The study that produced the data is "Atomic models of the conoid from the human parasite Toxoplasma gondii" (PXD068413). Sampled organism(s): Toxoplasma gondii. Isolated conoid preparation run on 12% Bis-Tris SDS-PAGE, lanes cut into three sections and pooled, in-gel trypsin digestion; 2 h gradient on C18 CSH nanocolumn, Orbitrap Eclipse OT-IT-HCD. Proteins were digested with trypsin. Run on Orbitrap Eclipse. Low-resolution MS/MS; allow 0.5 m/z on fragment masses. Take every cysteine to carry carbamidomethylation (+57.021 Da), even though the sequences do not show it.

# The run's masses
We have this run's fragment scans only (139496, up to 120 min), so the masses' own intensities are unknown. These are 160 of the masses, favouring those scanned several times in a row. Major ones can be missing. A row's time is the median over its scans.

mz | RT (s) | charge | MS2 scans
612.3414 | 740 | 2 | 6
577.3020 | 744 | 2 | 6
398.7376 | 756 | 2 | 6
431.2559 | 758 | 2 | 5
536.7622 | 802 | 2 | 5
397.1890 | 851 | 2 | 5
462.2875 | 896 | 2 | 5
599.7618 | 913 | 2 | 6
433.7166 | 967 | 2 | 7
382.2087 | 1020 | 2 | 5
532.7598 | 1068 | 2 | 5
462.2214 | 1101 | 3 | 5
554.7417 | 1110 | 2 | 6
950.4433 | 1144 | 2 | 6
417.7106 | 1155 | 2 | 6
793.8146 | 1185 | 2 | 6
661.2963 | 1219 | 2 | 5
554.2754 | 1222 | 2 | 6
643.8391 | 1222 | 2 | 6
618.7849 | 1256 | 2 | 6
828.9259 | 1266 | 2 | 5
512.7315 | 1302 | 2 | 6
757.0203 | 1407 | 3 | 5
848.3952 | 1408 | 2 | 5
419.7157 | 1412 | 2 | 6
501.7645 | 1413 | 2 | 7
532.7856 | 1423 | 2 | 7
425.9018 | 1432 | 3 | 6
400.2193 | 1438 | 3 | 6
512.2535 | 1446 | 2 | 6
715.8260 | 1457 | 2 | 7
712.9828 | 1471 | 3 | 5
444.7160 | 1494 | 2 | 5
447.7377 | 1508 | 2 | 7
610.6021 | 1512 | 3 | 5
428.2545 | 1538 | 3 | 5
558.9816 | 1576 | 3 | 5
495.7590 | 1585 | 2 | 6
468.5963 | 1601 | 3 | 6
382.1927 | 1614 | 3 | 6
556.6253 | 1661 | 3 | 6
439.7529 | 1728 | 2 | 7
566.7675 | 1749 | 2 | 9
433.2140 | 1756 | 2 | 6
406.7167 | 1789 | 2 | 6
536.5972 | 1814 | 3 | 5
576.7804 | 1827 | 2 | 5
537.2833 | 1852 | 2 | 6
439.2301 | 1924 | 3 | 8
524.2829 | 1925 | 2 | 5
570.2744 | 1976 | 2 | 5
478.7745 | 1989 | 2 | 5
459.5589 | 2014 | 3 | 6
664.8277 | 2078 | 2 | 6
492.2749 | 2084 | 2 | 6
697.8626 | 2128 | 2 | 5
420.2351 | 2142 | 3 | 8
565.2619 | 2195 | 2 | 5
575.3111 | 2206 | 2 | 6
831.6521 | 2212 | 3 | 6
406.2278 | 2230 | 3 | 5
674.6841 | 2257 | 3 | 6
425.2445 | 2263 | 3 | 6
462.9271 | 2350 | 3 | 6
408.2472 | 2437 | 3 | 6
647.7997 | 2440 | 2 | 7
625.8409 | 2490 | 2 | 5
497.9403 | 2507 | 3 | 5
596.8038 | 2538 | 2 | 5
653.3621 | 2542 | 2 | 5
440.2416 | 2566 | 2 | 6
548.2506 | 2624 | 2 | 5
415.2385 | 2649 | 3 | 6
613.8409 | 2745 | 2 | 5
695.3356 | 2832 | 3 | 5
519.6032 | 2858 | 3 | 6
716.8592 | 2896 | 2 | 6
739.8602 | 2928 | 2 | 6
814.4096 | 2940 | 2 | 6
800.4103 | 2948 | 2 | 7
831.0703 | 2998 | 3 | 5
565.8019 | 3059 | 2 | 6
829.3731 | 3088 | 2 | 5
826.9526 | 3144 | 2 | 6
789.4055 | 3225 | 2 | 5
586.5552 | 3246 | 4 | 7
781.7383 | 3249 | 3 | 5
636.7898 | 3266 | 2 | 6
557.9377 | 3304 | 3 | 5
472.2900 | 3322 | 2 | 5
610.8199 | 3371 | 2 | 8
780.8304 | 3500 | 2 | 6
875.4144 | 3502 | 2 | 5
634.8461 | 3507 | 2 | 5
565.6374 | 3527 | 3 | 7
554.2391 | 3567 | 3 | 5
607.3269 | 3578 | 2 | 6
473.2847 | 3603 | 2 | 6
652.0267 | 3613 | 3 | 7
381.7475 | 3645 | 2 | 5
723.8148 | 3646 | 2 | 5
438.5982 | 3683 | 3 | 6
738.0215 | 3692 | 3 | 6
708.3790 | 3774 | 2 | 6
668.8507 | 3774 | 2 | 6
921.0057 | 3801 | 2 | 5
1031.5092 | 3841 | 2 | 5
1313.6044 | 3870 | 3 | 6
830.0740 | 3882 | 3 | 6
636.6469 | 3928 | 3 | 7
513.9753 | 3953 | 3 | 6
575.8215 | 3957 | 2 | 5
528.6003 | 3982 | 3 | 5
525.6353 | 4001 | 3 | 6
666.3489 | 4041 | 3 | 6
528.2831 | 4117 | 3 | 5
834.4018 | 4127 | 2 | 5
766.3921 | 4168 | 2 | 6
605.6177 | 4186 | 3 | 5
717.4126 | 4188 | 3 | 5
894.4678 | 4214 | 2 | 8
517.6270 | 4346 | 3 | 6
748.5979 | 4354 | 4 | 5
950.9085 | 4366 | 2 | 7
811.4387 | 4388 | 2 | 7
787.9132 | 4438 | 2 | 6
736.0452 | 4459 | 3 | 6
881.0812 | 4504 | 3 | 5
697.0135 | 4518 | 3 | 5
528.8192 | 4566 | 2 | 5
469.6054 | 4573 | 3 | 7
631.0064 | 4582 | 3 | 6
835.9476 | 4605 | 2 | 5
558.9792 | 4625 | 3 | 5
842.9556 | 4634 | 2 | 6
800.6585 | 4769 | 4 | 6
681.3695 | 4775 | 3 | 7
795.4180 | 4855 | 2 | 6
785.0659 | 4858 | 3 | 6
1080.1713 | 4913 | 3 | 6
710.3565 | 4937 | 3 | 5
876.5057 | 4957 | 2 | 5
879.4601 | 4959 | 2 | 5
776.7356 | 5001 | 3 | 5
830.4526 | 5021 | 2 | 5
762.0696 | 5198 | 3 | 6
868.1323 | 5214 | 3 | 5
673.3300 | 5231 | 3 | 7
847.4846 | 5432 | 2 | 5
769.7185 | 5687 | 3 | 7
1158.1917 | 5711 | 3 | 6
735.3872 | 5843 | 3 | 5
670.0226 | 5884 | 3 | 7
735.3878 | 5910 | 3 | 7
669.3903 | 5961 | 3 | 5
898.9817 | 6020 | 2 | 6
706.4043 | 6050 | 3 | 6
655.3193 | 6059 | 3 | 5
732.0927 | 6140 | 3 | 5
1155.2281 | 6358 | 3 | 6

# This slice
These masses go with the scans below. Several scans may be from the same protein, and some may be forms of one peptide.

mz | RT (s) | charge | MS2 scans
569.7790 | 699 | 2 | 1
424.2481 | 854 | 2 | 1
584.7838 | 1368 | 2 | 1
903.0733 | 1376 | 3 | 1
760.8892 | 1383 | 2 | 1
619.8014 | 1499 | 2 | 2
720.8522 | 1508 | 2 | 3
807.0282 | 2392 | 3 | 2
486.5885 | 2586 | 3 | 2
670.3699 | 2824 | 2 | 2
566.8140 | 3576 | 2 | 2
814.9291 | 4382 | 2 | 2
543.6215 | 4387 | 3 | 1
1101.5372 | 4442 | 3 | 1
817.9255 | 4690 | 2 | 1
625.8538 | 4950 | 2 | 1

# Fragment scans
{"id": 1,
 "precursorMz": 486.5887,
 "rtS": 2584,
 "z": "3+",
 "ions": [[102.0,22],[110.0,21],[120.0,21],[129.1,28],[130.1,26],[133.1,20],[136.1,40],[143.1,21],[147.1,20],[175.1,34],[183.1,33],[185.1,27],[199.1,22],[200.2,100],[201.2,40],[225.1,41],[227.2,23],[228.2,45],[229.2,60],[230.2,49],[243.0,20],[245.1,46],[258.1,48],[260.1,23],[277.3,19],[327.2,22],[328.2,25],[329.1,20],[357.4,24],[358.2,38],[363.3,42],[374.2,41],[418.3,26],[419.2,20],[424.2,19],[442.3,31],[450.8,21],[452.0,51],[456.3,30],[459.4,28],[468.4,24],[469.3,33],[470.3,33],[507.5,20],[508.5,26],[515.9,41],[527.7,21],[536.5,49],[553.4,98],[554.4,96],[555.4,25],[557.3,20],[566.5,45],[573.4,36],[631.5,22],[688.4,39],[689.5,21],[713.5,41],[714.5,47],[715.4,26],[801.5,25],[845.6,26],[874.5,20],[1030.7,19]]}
Identified fragments: 175.1 is y1 +R, 573.4 is y4 +HNF, 688.4 is y5 +D, 801.5 is y6 +I, 452.0 is y7²⁺ +T, 1030.7 is y9 +GA, 515.9 is y9²⁺, 566.5 is y10²⁺ +T, 228.2 is b2 +NL, 327.2 is b3 +V, 418.3 is y3-H2O, 200.2 is a2, 110.0 is Imm-H, 120.0 is Imm-F, 689.5 is y5+i
Peptide call: NLVTGATIDHNFR (very strong)

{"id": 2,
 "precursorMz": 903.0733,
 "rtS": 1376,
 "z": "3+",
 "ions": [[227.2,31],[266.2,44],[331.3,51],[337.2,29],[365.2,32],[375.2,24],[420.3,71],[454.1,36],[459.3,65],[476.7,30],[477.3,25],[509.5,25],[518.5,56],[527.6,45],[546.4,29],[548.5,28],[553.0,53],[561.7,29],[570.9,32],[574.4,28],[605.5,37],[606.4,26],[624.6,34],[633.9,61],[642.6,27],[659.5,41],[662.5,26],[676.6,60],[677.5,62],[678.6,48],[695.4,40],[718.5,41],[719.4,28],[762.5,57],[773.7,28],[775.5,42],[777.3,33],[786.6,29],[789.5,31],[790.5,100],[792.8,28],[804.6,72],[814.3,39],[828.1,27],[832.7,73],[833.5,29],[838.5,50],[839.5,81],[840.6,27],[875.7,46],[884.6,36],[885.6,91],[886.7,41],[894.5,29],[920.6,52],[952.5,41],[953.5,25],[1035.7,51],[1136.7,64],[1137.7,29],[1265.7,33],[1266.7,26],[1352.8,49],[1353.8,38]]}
Identified fragments: 331.3 is y3 +PSK, 459.3 is y4 +K, 574.4 is y5 +D, 762.5 is y7 +ST, 920.6 is y9 +SA, 1035.7 is y10 +D, 1136.7 is y11 +T, 1265.7 is y12 +E, 1352.8 is y13 +S, 838.5 is y25³⁺, 266.2 is b3 +GHA, 839.5 is b8, 420.3 is b8²⁺, 952.5 is b9 +L, 527.6 is b10²⁺ +T, 570.9 is b11²⁺ +S, 786.6 is b16²⁺, 894.5 is b18²⁺ +TD, 828.1 is y17²⁺ or b17-H2O²⁺, 840.6 is b8+i, 953.5 is b9+i, 1137.7 is y11+i, 1266.7 is y12+i, 1353.8 is y13+i
Peptide call: GHAHSFSDLTSSGASETDSASTDKPSK (very strong)

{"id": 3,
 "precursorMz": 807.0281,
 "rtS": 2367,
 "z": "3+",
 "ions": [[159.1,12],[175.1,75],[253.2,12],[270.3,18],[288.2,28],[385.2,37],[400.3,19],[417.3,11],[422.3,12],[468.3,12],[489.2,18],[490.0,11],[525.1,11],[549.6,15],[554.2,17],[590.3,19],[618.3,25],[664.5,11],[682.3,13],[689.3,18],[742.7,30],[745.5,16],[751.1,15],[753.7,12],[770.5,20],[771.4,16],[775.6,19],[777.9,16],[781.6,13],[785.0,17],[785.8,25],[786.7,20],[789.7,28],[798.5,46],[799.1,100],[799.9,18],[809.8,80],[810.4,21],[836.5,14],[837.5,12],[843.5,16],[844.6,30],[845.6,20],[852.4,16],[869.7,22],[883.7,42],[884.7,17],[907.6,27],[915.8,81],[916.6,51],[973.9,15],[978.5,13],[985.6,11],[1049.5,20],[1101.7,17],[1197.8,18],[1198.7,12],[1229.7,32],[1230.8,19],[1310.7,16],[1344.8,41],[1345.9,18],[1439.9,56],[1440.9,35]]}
Identified fragments: 175.1 is y1 +R, 489.2 is y4 +GEQ, 618.3 is y5 +E, 689.3 is y6 +A, 836.5 is y7 +M[Oxidation], 907.6 is y8 +A, 978.5 is y9 +A, 1049.5 is y10 +A, 915.8 is y17²⁺, 159.1 is b2 +SA, 288.2 is b3 +E, 590.3 is b6 +SSQ, 745.5 is y14-H2O²⁺, 985.6 is b20-H2O²⁺
Peptide call: SAESSQPPQETEVAAAM[Oxidation]AEGEQR (very strong)

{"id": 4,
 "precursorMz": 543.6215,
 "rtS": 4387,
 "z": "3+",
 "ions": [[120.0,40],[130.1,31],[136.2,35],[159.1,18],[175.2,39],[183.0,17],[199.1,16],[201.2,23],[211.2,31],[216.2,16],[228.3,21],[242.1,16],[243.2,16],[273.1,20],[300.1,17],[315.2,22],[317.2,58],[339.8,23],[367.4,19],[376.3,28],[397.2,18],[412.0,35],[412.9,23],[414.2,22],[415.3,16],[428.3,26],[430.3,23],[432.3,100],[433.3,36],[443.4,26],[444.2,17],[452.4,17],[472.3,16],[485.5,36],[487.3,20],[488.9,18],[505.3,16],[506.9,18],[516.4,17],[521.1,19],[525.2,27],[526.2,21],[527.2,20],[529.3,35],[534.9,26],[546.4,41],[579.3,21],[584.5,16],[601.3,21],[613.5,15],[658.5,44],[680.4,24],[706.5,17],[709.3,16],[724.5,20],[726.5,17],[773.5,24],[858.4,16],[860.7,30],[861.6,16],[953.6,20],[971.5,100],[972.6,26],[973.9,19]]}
Identified fragments: 175.2 is y1 +R, 317.2 is y3 +AA, 432.3 is y4 +D, 658.5 is y6 +II, 773.5 is y7 +D, 211.2 is b2 +LP, 971.5 is b10, 414.2 is y4-H2O, 579.3 is b6-H2O, 680.4 is b7-H2O, 376.3 is b8-H2O²⁺, 433.3 is y4+i, 972.6 is b10+i
Peptide call: LPLEGSTASDIIDAAR (very strong)

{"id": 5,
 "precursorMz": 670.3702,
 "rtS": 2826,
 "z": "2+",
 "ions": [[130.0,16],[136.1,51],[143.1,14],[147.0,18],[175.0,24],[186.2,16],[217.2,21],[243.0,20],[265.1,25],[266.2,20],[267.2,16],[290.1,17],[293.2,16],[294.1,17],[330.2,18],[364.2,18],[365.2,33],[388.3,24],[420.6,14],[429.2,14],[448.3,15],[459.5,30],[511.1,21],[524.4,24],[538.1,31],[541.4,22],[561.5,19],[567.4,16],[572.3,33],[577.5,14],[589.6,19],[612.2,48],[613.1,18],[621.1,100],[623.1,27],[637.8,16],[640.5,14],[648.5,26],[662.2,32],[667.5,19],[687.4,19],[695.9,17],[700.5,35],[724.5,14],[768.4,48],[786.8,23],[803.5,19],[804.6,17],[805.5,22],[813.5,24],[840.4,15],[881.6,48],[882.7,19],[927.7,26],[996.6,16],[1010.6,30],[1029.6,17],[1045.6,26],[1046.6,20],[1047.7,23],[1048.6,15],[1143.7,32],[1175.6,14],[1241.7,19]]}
Identified fragments: 175.0 is y1 +R, 388.3 is y4 +AAA, 459.5 is y5 +A, 572.3 is y6 +L, 700.5 is y7 +Q, 813.5 is y8 +L, 927.7 is y9 +N, 1143.7 is y11 +DT, 621.1 is y12²⁺ +P, 640.5 is b6, 768.4 is b7 +Q, 881.6 is b8 +L, 1010.6 is y10-H2O, 294.1 is b3-H2O, 662.2 is p-NH3²⁺, 882.7 is b8+i
Peptide call: VPDTNLQLAAAAR (very strong)

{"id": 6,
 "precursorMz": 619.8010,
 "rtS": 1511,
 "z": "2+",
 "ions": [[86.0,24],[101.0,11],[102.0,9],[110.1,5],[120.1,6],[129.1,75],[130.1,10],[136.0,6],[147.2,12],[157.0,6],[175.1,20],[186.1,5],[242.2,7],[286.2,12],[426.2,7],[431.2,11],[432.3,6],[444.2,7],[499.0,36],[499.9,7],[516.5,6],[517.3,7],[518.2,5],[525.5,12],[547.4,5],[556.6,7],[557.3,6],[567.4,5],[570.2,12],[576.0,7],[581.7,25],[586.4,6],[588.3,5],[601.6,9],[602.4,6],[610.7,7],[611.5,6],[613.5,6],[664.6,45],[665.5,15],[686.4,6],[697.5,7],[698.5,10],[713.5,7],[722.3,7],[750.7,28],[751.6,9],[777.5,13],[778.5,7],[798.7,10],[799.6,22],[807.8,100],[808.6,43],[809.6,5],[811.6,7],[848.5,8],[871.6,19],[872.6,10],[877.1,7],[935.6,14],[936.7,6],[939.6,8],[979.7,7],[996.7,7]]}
Identified fragments: 517.3 is y5, 664.6 is y6 +M[Oxidation], 777.5 is y7 +I, 848.5 is y8 +A, 935.6 is y9 +S, 175.1 is b2 +SS, 722.3 is b7, 129.1 is y1-H2O, 242.2 is y2-H2O, 157.0 is b2-H2O, 286.2 is b3-H2O, 444.2 is b5-H2O, 557.3 is b6-H2O, 147.2 is y1 or a2, 86.0 is Imm-L/I, 665.5 is y6+i, 778.5 is y7+i, 936.7 is y9+i
Peptide call: SSESAIM[Oxidation]GEALK (very strong)

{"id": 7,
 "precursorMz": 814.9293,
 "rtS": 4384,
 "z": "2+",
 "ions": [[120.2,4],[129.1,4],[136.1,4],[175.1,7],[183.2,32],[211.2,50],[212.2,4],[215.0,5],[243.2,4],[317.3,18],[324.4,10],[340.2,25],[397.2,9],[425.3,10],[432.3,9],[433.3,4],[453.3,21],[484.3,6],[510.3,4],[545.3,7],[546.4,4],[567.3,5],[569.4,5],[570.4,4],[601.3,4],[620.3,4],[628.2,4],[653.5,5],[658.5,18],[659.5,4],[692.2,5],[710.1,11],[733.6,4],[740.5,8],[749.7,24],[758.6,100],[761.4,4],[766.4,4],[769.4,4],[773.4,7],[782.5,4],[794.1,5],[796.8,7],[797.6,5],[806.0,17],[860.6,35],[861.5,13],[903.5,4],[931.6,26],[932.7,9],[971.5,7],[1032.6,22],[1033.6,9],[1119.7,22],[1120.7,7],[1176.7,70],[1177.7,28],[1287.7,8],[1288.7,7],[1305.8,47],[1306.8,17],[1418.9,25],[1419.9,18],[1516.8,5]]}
The same neutral mass as scan 4, in a different charge state and at about the same time. The peaks in common include scan 4's b2, b10, y1, y3, y4, y6 and y7.
Identified fragments: 175.1 is y1 +R, 317.3 is y3 +AA, 432.3 is y4 +D, 545.3 is y5 +I, 658.5 is y6 +I, 773.4 is y7 +D, 860.6 is y8 +S, 931.6 is y9 +A, 1032.6 is y10 +T, 1119.7 is y11 +S, 1176.7 is y12 +G, 1305.8 is y13 +E, 653.5 is y13²⁺, 1418.9 is y14 +L, 710.1 is y14²⁺, 758.6 is y15²⁺ +P, 211.2 is b2 +LP, 324.4 is b3 +L, 453.3 is b4 +E, 510.3 is b5 +G, 971.5 is b10, 1287.7 is y13-H2O, 749.7 is y15-H2O²⁺, 183.2 is a2, 425.3 is a4, 569.4 is a6, 806.0 is p-H2O²⁺, 659.5 is y6+i, 861.5 is y8+i, 932.7 is y9+i, 1033.6 is y10+i, 1120.7 is y11+i, 1177.7 is y12+i, 1306.8 is y13+i, 1419.9 is y14+i
Peptide call: LPLEGSTASDIIDAAR (very strong)

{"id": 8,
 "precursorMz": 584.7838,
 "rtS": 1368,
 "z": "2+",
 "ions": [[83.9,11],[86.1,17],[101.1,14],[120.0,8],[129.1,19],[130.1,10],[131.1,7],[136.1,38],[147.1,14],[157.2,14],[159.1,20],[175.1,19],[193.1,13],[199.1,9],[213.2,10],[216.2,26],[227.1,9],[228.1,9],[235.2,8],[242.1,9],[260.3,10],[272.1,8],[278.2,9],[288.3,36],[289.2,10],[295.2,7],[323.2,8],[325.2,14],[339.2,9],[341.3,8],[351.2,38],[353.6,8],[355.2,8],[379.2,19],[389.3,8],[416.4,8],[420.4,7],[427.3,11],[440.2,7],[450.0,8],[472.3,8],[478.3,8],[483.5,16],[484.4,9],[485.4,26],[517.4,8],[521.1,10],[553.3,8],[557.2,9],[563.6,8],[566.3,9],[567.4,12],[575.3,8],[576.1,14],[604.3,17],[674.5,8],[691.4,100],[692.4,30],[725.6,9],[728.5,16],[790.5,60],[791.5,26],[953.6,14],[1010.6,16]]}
Identified fragments: 175.1 is y1 +R, 288.3 is y2 +L, 517.4 is y4 +ND, 604.3 is y5 +S, 691.4 is y6 +S, 790.5 is y7 +V, 953.6 is y8 +Y, 1010.6 is y9 +G, 159.1 is b2 +TG, 216.2 is b3 +G, 379.2 is b4 +Y, 478.3 is b5 +V, 157.2 is y1-H2O, 674.5 is y6-NH3, 351.2 is a4, 576.1 is p-H2O²⁺, 86.1 is Imm-L/I, 136.1 is Imm-Y, 692.4 is y6+i, 791.5 is y7+i
Peptide call: TGGYVSSNDLR (very strong)

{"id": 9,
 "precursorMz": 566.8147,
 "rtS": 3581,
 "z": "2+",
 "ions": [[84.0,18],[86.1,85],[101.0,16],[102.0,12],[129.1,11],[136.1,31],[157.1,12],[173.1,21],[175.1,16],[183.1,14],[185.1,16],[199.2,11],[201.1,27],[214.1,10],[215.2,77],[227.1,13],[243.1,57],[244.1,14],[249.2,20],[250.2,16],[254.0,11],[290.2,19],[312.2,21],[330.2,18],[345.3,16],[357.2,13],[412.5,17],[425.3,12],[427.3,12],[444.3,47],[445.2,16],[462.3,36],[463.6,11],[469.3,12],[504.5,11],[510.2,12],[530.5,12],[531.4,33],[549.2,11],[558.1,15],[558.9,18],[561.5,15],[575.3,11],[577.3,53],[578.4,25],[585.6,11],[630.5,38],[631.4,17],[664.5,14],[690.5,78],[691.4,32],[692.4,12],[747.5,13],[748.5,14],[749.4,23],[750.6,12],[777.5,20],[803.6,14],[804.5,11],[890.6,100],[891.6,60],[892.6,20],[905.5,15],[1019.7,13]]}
Identified fragments: 175.1 is y1 +R, 462.3 is y4 +SSL, 577.3 is y5 +D, 690.5 is y6 +L, 803.6 is y7 +I, 890.6 is y8 +S, 1019.7 is y9 +E, 243.1 is b2 +LE, 330.2 is b3 +S, 312.2 is b3-H2O, 425.3 is b4-H2O, 215.2 is a2, 558.1 is p-H2O²⁺, 578.4 is y5+i, 691.4 is y6+i, 891.6 is y8+i
Peptide call: LESILDSSLR (very strong)

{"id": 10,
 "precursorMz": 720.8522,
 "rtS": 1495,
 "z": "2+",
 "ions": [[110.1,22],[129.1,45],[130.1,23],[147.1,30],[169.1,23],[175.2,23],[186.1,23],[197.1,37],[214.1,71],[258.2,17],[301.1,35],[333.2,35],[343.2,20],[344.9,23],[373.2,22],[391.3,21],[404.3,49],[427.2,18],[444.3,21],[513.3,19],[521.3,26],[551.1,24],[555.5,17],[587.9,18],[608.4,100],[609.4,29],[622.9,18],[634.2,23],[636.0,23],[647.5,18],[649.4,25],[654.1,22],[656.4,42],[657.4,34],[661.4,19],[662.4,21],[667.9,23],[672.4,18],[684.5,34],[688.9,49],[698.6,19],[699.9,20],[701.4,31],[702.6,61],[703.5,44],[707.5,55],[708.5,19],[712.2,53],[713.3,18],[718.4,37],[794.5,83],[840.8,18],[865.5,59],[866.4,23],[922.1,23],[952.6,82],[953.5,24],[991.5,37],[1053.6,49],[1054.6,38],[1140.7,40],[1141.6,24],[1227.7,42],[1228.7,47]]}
Identified fragments: 147.1 is y1 +K, 333.2 is y3 +GE, 404.3 is y4 +A, 608.4 is y6 +GF, 707.5 is y7 +V, 794.5 is y8 +S, 865.5 is y9 +A, 952.6 is y10 +S, 1053.6 is y11 +T, 1140.7 is y12 +S, 1227.7 is y13 +S, 214.1 is b2 +VN, 301.1 is b3 +S, 647.5 is b7, 258.2 is y2-H2O, 197.1 is b2-NH3, 712.2 is p-H2O²⁺, 609.4 is y6+i, 708.5 is y7+i, 866.4 is y9+i, 953.5 is y10+i, 1054.6 is y11+i, 1141.6 is y12+i
Peptide call: VNSSTSASVGFAGEK (very strong)

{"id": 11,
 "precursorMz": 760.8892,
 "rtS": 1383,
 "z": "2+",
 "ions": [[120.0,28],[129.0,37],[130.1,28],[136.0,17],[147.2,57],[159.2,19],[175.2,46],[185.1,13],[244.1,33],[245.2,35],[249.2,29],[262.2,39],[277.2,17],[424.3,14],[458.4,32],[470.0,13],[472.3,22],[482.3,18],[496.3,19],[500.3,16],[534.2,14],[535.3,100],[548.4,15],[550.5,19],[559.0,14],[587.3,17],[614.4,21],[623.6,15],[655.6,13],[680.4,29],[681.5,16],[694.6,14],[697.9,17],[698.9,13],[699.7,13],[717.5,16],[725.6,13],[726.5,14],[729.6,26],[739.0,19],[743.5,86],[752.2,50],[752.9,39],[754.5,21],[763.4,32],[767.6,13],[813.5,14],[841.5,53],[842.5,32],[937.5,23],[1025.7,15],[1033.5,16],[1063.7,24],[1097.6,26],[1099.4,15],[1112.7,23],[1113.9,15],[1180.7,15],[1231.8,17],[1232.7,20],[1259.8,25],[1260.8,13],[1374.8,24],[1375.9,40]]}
Identified fragments: 147.2 is y1 +K, 262.2 is y2 +D, 496.3 is y4 +SF, 680.4 is y6 +PS, 1063.7 is y10, 717.5 is y13²⁺ +TLR, 458.4 is b4, 754.5 is b7 +PQA, 841.5 is b8 +S, 470.0 is b9²⁺ +P, 1025.7 is b10 +S, 1112.7 is b11 +S, 1259.8 is b12 +F, 1374.8 is b13 +D, 245.2 is y2-NH3, 655.6 is a6, 726.5 is a7, 813.5 is a8, 752.2 is p-H2O²⁺, 681.5 is y6+i, 842.5 is b8+i, 1113.9 is b11+i, 1260.8 is b12+i
Peptide call: STLRPQASPSSFDK (very strong)

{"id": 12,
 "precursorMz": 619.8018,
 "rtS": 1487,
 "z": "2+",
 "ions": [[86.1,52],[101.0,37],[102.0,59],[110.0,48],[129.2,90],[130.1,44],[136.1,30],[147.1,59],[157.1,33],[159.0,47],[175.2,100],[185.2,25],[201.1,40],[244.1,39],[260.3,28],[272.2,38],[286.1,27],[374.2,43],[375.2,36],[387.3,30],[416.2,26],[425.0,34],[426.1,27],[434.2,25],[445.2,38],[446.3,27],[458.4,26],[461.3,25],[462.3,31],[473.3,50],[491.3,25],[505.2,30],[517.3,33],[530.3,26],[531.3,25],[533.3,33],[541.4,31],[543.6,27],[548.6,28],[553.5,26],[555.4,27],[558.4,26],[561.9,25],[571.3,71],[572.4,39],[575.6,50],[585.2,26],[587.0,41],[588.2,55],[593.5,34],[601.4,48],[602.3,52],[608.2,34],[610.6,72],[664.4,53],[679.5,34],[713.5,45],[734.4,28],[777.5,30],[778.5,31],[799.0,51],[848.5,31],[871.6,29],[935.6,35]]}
Same precursor as scan 6 and at about the same time. Recurring here: scan 6's b2, y5, y6, y7, y8 and y9.
Identified fragments: 260.3 is y2 +LK, 517.3 is y5 +GEA, 664.4 is y6 +M[Oxidation], 777.5 is y7 +I, 848.5 is y8 +A, 425.0 is y8²⁺, 935.6 is y9 +S, 175.2 is b2 +SS, 462.3 is b5 +ESA, 129.2 is y1-H2O, 286.1 is b3-H2O, 434.2 is a5, 147.1 is y1 or a2, 610.6 is p-H2O²⁺, 86.1 is Imm-L/I
Peptide call: SSESAIM[Oxidation]GEALK (very strong)

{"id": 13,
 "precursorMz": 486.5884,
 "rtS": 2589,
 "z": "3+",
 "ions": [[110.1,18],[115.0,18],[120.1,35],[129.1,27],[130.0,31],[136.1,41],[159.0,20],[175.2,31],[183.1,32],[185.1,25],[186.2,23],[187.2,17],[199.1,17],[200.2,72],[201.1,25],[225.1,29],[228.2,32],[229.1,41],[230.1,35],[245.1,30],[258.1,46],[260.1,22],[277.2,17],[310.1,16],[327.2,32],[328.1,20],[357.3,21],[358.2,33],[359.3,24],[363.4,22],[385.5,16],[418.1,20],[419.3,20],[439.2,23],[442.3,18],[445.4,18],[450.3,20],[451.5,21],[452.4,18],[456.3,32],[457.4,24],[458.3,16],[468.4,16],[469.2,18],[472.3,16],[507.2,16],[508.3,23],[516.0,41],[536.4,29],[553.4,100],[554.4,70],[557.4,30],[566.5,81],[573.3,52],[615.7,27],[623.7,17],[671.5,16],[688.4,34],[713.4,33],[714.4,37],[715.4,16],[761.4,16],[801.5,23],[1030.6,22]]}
Same precursor as scan 1 and at about the same time. The peaks in common include scan 1's b3, y1, y4, y5, y6, y9, y9²⁺ and y10²⁺.
Identified fragments: 175.2 is y1 +R, 573.3 is y4 +HNF, 688.4 is y5 +D, 801.5 is y6 +I, 1030.6 is y9 +GAT, 516.0 is y9²⁺, 566.5 is y10²⁺ +T, 615.7 is y11²⁺ +V, 228.2 is b2 +NL, 327.2 is b3 +V, 200.2 is a2, 110.1 is Imm-H, 120.1 is Imm-F
Peptide call: NLVTGATIDHNFR (very strong)

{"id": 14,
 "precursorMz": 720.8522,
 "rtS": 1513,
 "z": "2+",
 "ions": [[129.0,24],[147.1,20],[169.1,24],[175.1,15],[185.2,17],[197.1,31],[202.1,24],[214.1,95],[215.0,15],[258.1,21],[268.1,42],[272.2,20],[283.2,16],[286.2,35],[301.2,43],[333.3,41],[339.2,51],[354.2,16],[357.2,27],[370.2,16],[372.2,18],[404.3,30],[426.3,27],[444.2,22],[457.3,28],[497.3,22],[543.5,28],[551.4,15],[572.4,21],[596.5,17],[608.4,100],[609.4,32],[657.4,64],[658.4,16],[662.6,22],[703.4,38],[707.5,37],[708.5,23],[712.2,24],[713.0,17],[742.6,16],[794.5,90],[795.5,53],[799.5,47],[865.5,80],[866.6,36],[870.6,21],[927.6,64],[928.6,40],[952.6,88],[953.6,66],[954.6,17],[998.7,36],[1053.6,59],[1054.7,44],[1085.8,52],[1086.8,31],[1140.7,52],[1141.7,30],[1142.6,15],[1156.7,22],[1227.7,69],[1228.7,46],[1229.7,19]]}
Same precursor as scan 10 and at about the same time. The peaks in common include that scan's y6, y7, y8, y9, y10, y11, y12 and y13.
Identified fragments: 147.1 is y1 +K, 333.3 is y3 +GE, 404.3 is y4 +A, 551.4 is y5 +F, 608.4 is y6 +G, 707.5 is y7 +V, 794.5 is y8 +S, 865.5 is y9 +A, 952.6 is y10 +S, 1053.6 is y11 +T, 1140.7 is y12 +S, 1227.7 is y13 +S, 214.1 is b2 +VN, 301.2 is b3 +S, 662.6 is y14-H2O²⁺, 283.2 is b3-H2O, 370.2 is b4-H2O, 712.2 is p-H2O²⁺, 609.4 is y6+i, 795.5 is y8+i, 866.6 is y9+i, 953.6 is y10+i, 1054.7 is y11+i, 1141.7 is y12+i, 1228.7 is y13+i
Peptide call: VNSSTSASVGFAGEK (very strong)

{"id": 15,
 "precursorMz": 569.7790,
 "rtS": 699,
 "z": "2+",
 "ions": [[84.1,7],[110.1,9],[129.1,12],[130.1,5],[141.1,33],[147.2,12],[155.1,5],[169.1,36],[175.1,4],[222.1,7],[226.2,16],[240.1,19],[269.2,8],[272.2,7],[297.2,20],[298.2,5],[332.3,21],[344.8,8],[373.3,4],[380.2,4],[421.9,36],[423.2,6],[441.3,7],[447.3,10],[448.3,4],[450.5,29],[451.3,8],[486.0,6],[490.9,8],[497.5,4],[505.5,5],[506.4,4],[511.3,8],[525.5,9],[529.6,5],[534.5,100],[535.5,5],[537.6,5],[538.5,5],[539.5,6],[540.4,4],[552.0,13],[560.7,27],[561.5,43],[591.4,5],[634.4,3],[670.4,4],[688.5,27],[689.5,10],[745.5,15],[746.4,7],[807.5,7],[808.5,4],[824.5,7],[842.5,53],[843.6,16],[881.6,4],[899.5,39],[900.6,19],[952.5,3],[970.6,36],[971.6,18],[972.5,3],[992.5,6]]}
Identified fragments: none made
Peptide call: no reliable match

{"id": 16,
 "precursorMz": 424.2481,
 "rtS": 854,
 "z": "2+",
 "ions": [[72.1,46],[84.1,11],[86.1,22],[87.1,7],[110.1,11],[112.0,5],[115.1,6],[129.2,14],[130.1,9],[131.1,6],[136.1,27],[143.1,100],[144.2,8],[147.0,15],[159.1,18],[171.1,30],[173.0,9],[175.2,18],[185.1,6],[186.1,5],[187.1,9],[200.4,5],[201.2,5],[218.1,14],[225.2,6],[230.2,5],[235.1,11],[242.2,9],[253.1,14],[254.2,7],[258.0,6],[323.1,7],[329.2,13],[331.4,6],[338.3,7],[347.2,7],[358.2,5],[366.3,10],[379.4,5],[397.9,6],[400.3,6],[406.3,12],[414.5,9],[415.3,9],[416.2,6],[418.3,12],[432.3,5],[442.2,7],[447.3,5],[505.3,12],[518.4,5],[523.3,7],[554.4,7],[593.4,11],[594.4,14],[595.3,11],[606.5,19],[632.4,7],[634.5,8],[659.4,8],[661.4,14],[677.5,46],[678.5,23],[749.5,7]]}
Identified fragments: 147.0 is y1 +K, 218.1 is y2 +A, 331.4 is y3 +I, 418.3 is y4 +S, 505.3 is y5 +S, 253.1 is y5²⁺, 606.5 is y6 +T, 677.5 is y7 +A, 171.1 is b2 +AV, 242.2 is b3 +A, 129.2 is y1-H2O, 400.3 is y4-H2O, 659.4 is y7-H2O, 143.1 is a2, 72.1 is Imm-V, 86.1 is Imm-L/I, 678.5 is y7+i
Peptide call: AVATSSIAK (very strong)

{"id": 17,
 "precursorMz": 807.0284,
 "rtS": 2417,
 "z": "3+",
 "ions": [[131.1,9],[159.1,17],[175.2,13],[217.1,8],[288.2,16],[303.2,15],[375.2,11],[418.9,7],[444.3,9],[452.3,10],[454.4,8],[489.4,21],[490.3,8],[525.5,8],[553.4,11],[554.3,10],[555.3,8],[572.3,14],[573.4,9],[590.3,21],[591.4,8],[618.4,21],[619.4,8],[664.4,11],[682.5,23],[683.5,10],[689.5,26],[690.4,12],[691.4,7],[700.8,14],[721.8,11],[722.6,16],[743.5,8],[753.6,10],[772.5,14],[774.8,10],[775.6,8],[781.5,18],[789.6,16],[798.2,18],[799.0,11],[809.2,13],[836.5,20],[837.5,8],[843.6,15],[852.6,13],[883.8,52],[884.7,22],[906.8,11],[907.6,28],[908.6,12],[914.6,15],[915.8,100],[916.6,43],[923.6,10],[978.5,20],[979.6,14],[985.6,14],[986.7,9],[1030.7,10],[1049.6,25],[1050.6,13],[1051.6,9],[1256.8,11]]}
The same precursor as scan 3. Recurring here: that scan's y4, y5, y6, y7, y8, y9, y10 and y17²⁺.
Identified fragments: 175.2 is y1 +R, 303.2 is y2 +Q, 217.1 is y3²⁺ +E, 489.4 is y4 +G, 618.4 is y5 +E, 689.5 is y6 +A, 836.5 is y7 +M[Oxidation], 418.9 is y7²⁺, 907.6 is y8 +A, 454.4 is y8²⁺, 978.5 is y9 +A, 1049.6 is y10 +A, 525.5 is y10²⁺, 915.8 is y17²⁺, 159.1 is b2 +SA, 288.2 is b3 +E, 375.2 is b4 +S, 590.3 is b6 +SQ, 444.3 is b5-H2O, 985.6 is b20-H2O²⁺, 131.1 is a2, 490.3 is y4+i, 591.4 is b6+i, 619.4 is y5+i, 690.4 is y6+i, 837.5 is y7+i, 908.6 is y8+i, 1050.6 is y10+i
Peptide call: SAESSQPPQETEVAAAM[Oxidation]AEGEQR (very strong)

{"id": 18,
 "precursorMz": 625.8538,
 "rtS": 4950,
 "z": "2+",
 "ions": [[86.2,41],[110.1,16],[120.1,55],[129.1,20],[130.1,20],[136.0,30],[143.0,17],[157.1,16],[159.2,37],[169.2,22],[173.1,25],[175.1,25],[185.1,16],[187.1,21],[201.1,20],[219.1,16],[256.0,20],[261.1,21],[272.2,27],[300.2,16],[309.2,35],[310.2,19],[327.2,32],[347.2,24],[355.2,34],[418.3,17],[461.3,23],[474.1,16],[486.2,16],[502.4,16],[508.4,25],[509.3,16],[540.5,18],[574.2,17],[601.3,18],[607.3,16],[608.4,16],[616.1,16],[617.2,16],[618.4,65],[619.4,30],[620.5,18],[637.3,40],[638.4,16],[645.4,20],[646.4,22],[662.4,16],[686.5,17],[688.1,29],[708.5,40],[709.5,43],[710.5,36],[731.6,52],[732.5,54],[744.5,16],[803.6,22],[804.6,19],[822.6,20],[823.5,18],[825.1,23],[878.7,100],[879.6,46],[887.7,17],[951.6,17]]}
Identified fragments: 347.2 is y3 +SLK, 418.3 is y4 +A, 618.4 is y6 +SL, 731.6 is y7 +L, 878.7 is y8 +F, 187.1 is b2 +EG, 129.1 is y1-H2O, 130.1 is y1-NH3, 169.2 is b2-H2O, 256.0 is b3-H2O, 355.2 is b4-H2O, 159.2 is a2, 617.2 is p-H2O²⁺, 86.2 is Imm-L/I, 120.1 is Imm-F, 619.4 is y6+i, 879.6 is y8+i
Peptide call: EGSVFLSLASLK (very strong)

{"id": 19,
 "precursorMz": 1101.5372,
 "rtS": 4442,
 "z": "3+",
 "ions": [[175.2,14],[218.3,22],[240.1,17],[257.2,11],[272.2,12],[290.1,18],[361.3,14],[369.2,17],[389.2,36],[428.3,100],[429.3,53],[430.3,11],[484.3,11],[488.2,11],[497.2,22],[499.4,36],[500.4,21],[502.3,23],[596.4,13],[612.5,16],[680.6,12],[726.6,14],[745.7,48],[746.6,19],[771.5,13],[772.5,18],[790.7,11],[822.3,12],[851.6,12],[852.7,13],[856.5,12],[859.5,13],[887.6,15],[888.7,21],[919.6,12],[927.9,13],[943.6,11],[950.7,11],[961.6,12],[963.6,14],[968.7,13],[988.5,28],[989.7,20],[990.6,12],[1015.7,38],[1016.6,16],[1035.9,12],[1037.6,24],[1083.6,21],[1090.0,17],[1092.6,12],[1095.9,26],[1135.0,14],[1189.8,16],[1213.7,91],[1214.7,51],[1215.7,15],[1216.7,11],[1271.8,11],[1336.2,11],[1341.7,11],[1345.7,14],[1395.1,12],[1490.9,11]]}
Identified fragments: 175.2 is y1 +R, 771.5 is y7, 1015.7 is y9 +PF, 1213.7 is y11 +PT, 1341.7 is y12 +Q, 963.6 is y17²⁺, 1395.1 is y24²⁺, 257.2 is b2 +QQ, 745.7 is b12²⁺, 1271.8 is y22-H2O²⁺, 240.1 is b2-NH3, 369.2 is b3-NH3, 497.2 is b4-NH3, 1135.0 is b19-H2O²⁺, 1083.6 is a9, 1016.6 is y9+i, 1214.7 is y11+i
Peptide call: QQEQVEQLQQHIQQSQQPTPFSFGAAYR picked at isotope +1 (weak); or QQEQVEQLQ[Deamidated]QHIQQSQQPTPFSFGAAYR (very weak); or QQEQVEQ[Deamidated]LQQHIQQSQQPTPFSFGAAYR (very weak); or QQEQVEQLQQ[Deamidated]HIQQSQQPTPFSFGAAYR (very weak)

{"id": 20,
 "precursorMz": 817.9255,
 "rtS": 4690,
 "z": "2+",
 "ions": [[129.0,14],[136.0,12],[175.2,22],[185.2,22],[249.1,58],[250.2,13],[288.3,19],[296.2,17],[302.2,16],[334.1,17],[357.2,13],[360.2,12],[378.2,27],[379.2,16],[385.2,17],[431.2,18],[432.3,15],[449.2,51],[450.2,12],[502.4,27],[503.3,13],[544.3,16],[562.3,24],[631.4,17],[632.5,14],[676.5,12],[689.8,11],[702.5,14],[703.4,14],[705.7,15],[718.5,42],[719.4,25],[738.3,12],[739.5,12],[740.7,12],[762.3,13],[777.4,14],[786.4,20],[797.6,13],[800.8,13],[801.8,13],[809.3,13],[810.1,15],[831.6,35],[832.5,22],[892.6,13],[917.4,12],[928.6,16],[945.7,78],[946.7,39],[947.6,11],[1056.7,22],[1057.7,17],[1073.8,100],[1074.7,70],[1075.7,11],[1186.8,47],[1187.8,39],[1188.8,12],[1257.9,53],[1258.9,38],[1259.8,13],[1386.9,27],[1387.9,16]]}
Identified fragments: 175.2 is y1 +R, 288.3 is y2 +L, 502.4 is y4 +TL, 631.4 is y5 +E, 718.5 is y6 +S, 831.6 is y7 +L, 945.7 is y8 +N, 1073.8 is y9 +Q, 1186.8 is y10 +L, 1257.9 is y11 +A, 1386.9 is y12 +E, 249.1 is b2 +M[Oxidation]T, 378.2 is b3 +E, 449.2 is b4 +A, 562.3 is b5 +L, 917.4 is b8 +QNL, 928.6 is y8-NH3, 360.2 is b3-H2O, 431.2 is b4-H2O, 544.3 is b5-H2O, 786.4 is b7-H2O, 450.2 is b4+i, 719.4 is y6+i, 832.5 is y7+i, 946.7 is y8+i, 1074.7 is y9+i, 1187.8 is y10+i, 1258.9 is y11+i, 1387.9 is y12+i
Peptide call: M[Oxidation]TEALQNLSETLLR (very strong)

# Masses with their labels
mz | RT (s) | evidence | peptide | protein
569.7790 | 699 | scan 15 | not assigned | -
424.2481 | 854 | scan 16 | AVATSSIAK | Transmembrane protein (A0A125YH90)
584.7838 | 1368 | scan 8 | TGGYVSSNDLR | Elongation factor p (Ef-p) kow family domain-containing protein (S8GC03)
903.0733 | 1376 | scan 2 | GHAHSFSDLTSSGASETDSASTDKPSK | Elongation factor p (Ef-p) kow family domain-containing protein (S8GC03)
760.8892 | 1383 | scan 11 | STLRPQASPSSFDK | Transmembrane protein (A0A125YH90)
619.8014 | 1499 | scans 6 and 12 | SSESAIM[Oxidation]GEALK | Elongation factor p (Ef-p) kow family domain-containing protein (S8GC03)
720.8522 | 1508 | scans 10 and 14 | VNSSTSASVGFAGEK | Transmembrane protein (A0A125YH90)
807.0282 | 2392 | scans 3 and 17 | SAESSQPPQETEVAAAM[Oxidation]AEGEQR | Transmembrane protein (A0A125YH90)
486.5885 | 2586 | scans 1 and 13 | NLVTGATIDHNFR | Elongation factor p (Ef-p) kow family domain-containing protein (S8GC03)
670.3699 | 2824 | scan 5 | VPDTNLQLAAAAR | Transmembrane protein (A0A125YH90)
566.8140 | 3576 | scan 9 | LESILDSSLR | Transmembrane protein (A0A125YH90)
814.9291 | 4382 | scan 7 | LPLEGSTASDIIDAAR | Transmembrane protein (A0A125YH90)
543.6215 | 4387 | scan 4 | LPLEGSTASDIIDAAR | Transmembrane protein (A0A125YH90)
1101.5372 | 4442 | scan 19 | QQEQVEQLQQHIQQSQQPTPFSFGAAYR picked at isotope +1 (only a guess) | Transmembrane protein (A0A125YH90), if the peptide is right
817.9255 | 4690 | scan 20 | M[Oxidation]TEALQNLSETLLR | Transmembrane protein (A0A125YH90)
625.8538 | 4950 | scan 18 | EGSVFLSLASLK | Transmembrane protein (A0A125YH90)

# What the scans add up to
- Scans 1, 2, 6, 8, 12 and 13: 4 peptides of Elongation factor p (Ef-p) kow family domain-containing protein (TGME49_258380, S8GC03). These scans cover residues 241-267, 283-293, 328-340 and 378-389 of its 513 residues.
- Scans 3, 4, 5, 7, 9, 10, 11, 14, 16, 17, 18 and 20: 9 peptides of Transmembrane protein (TGME49_287270, A0A125YH90). These scans cover residues 384-397, 419-446, 451-459, 463-495, 513-541 and 644-656 of its 704 residues. Scan 19 may belong here too.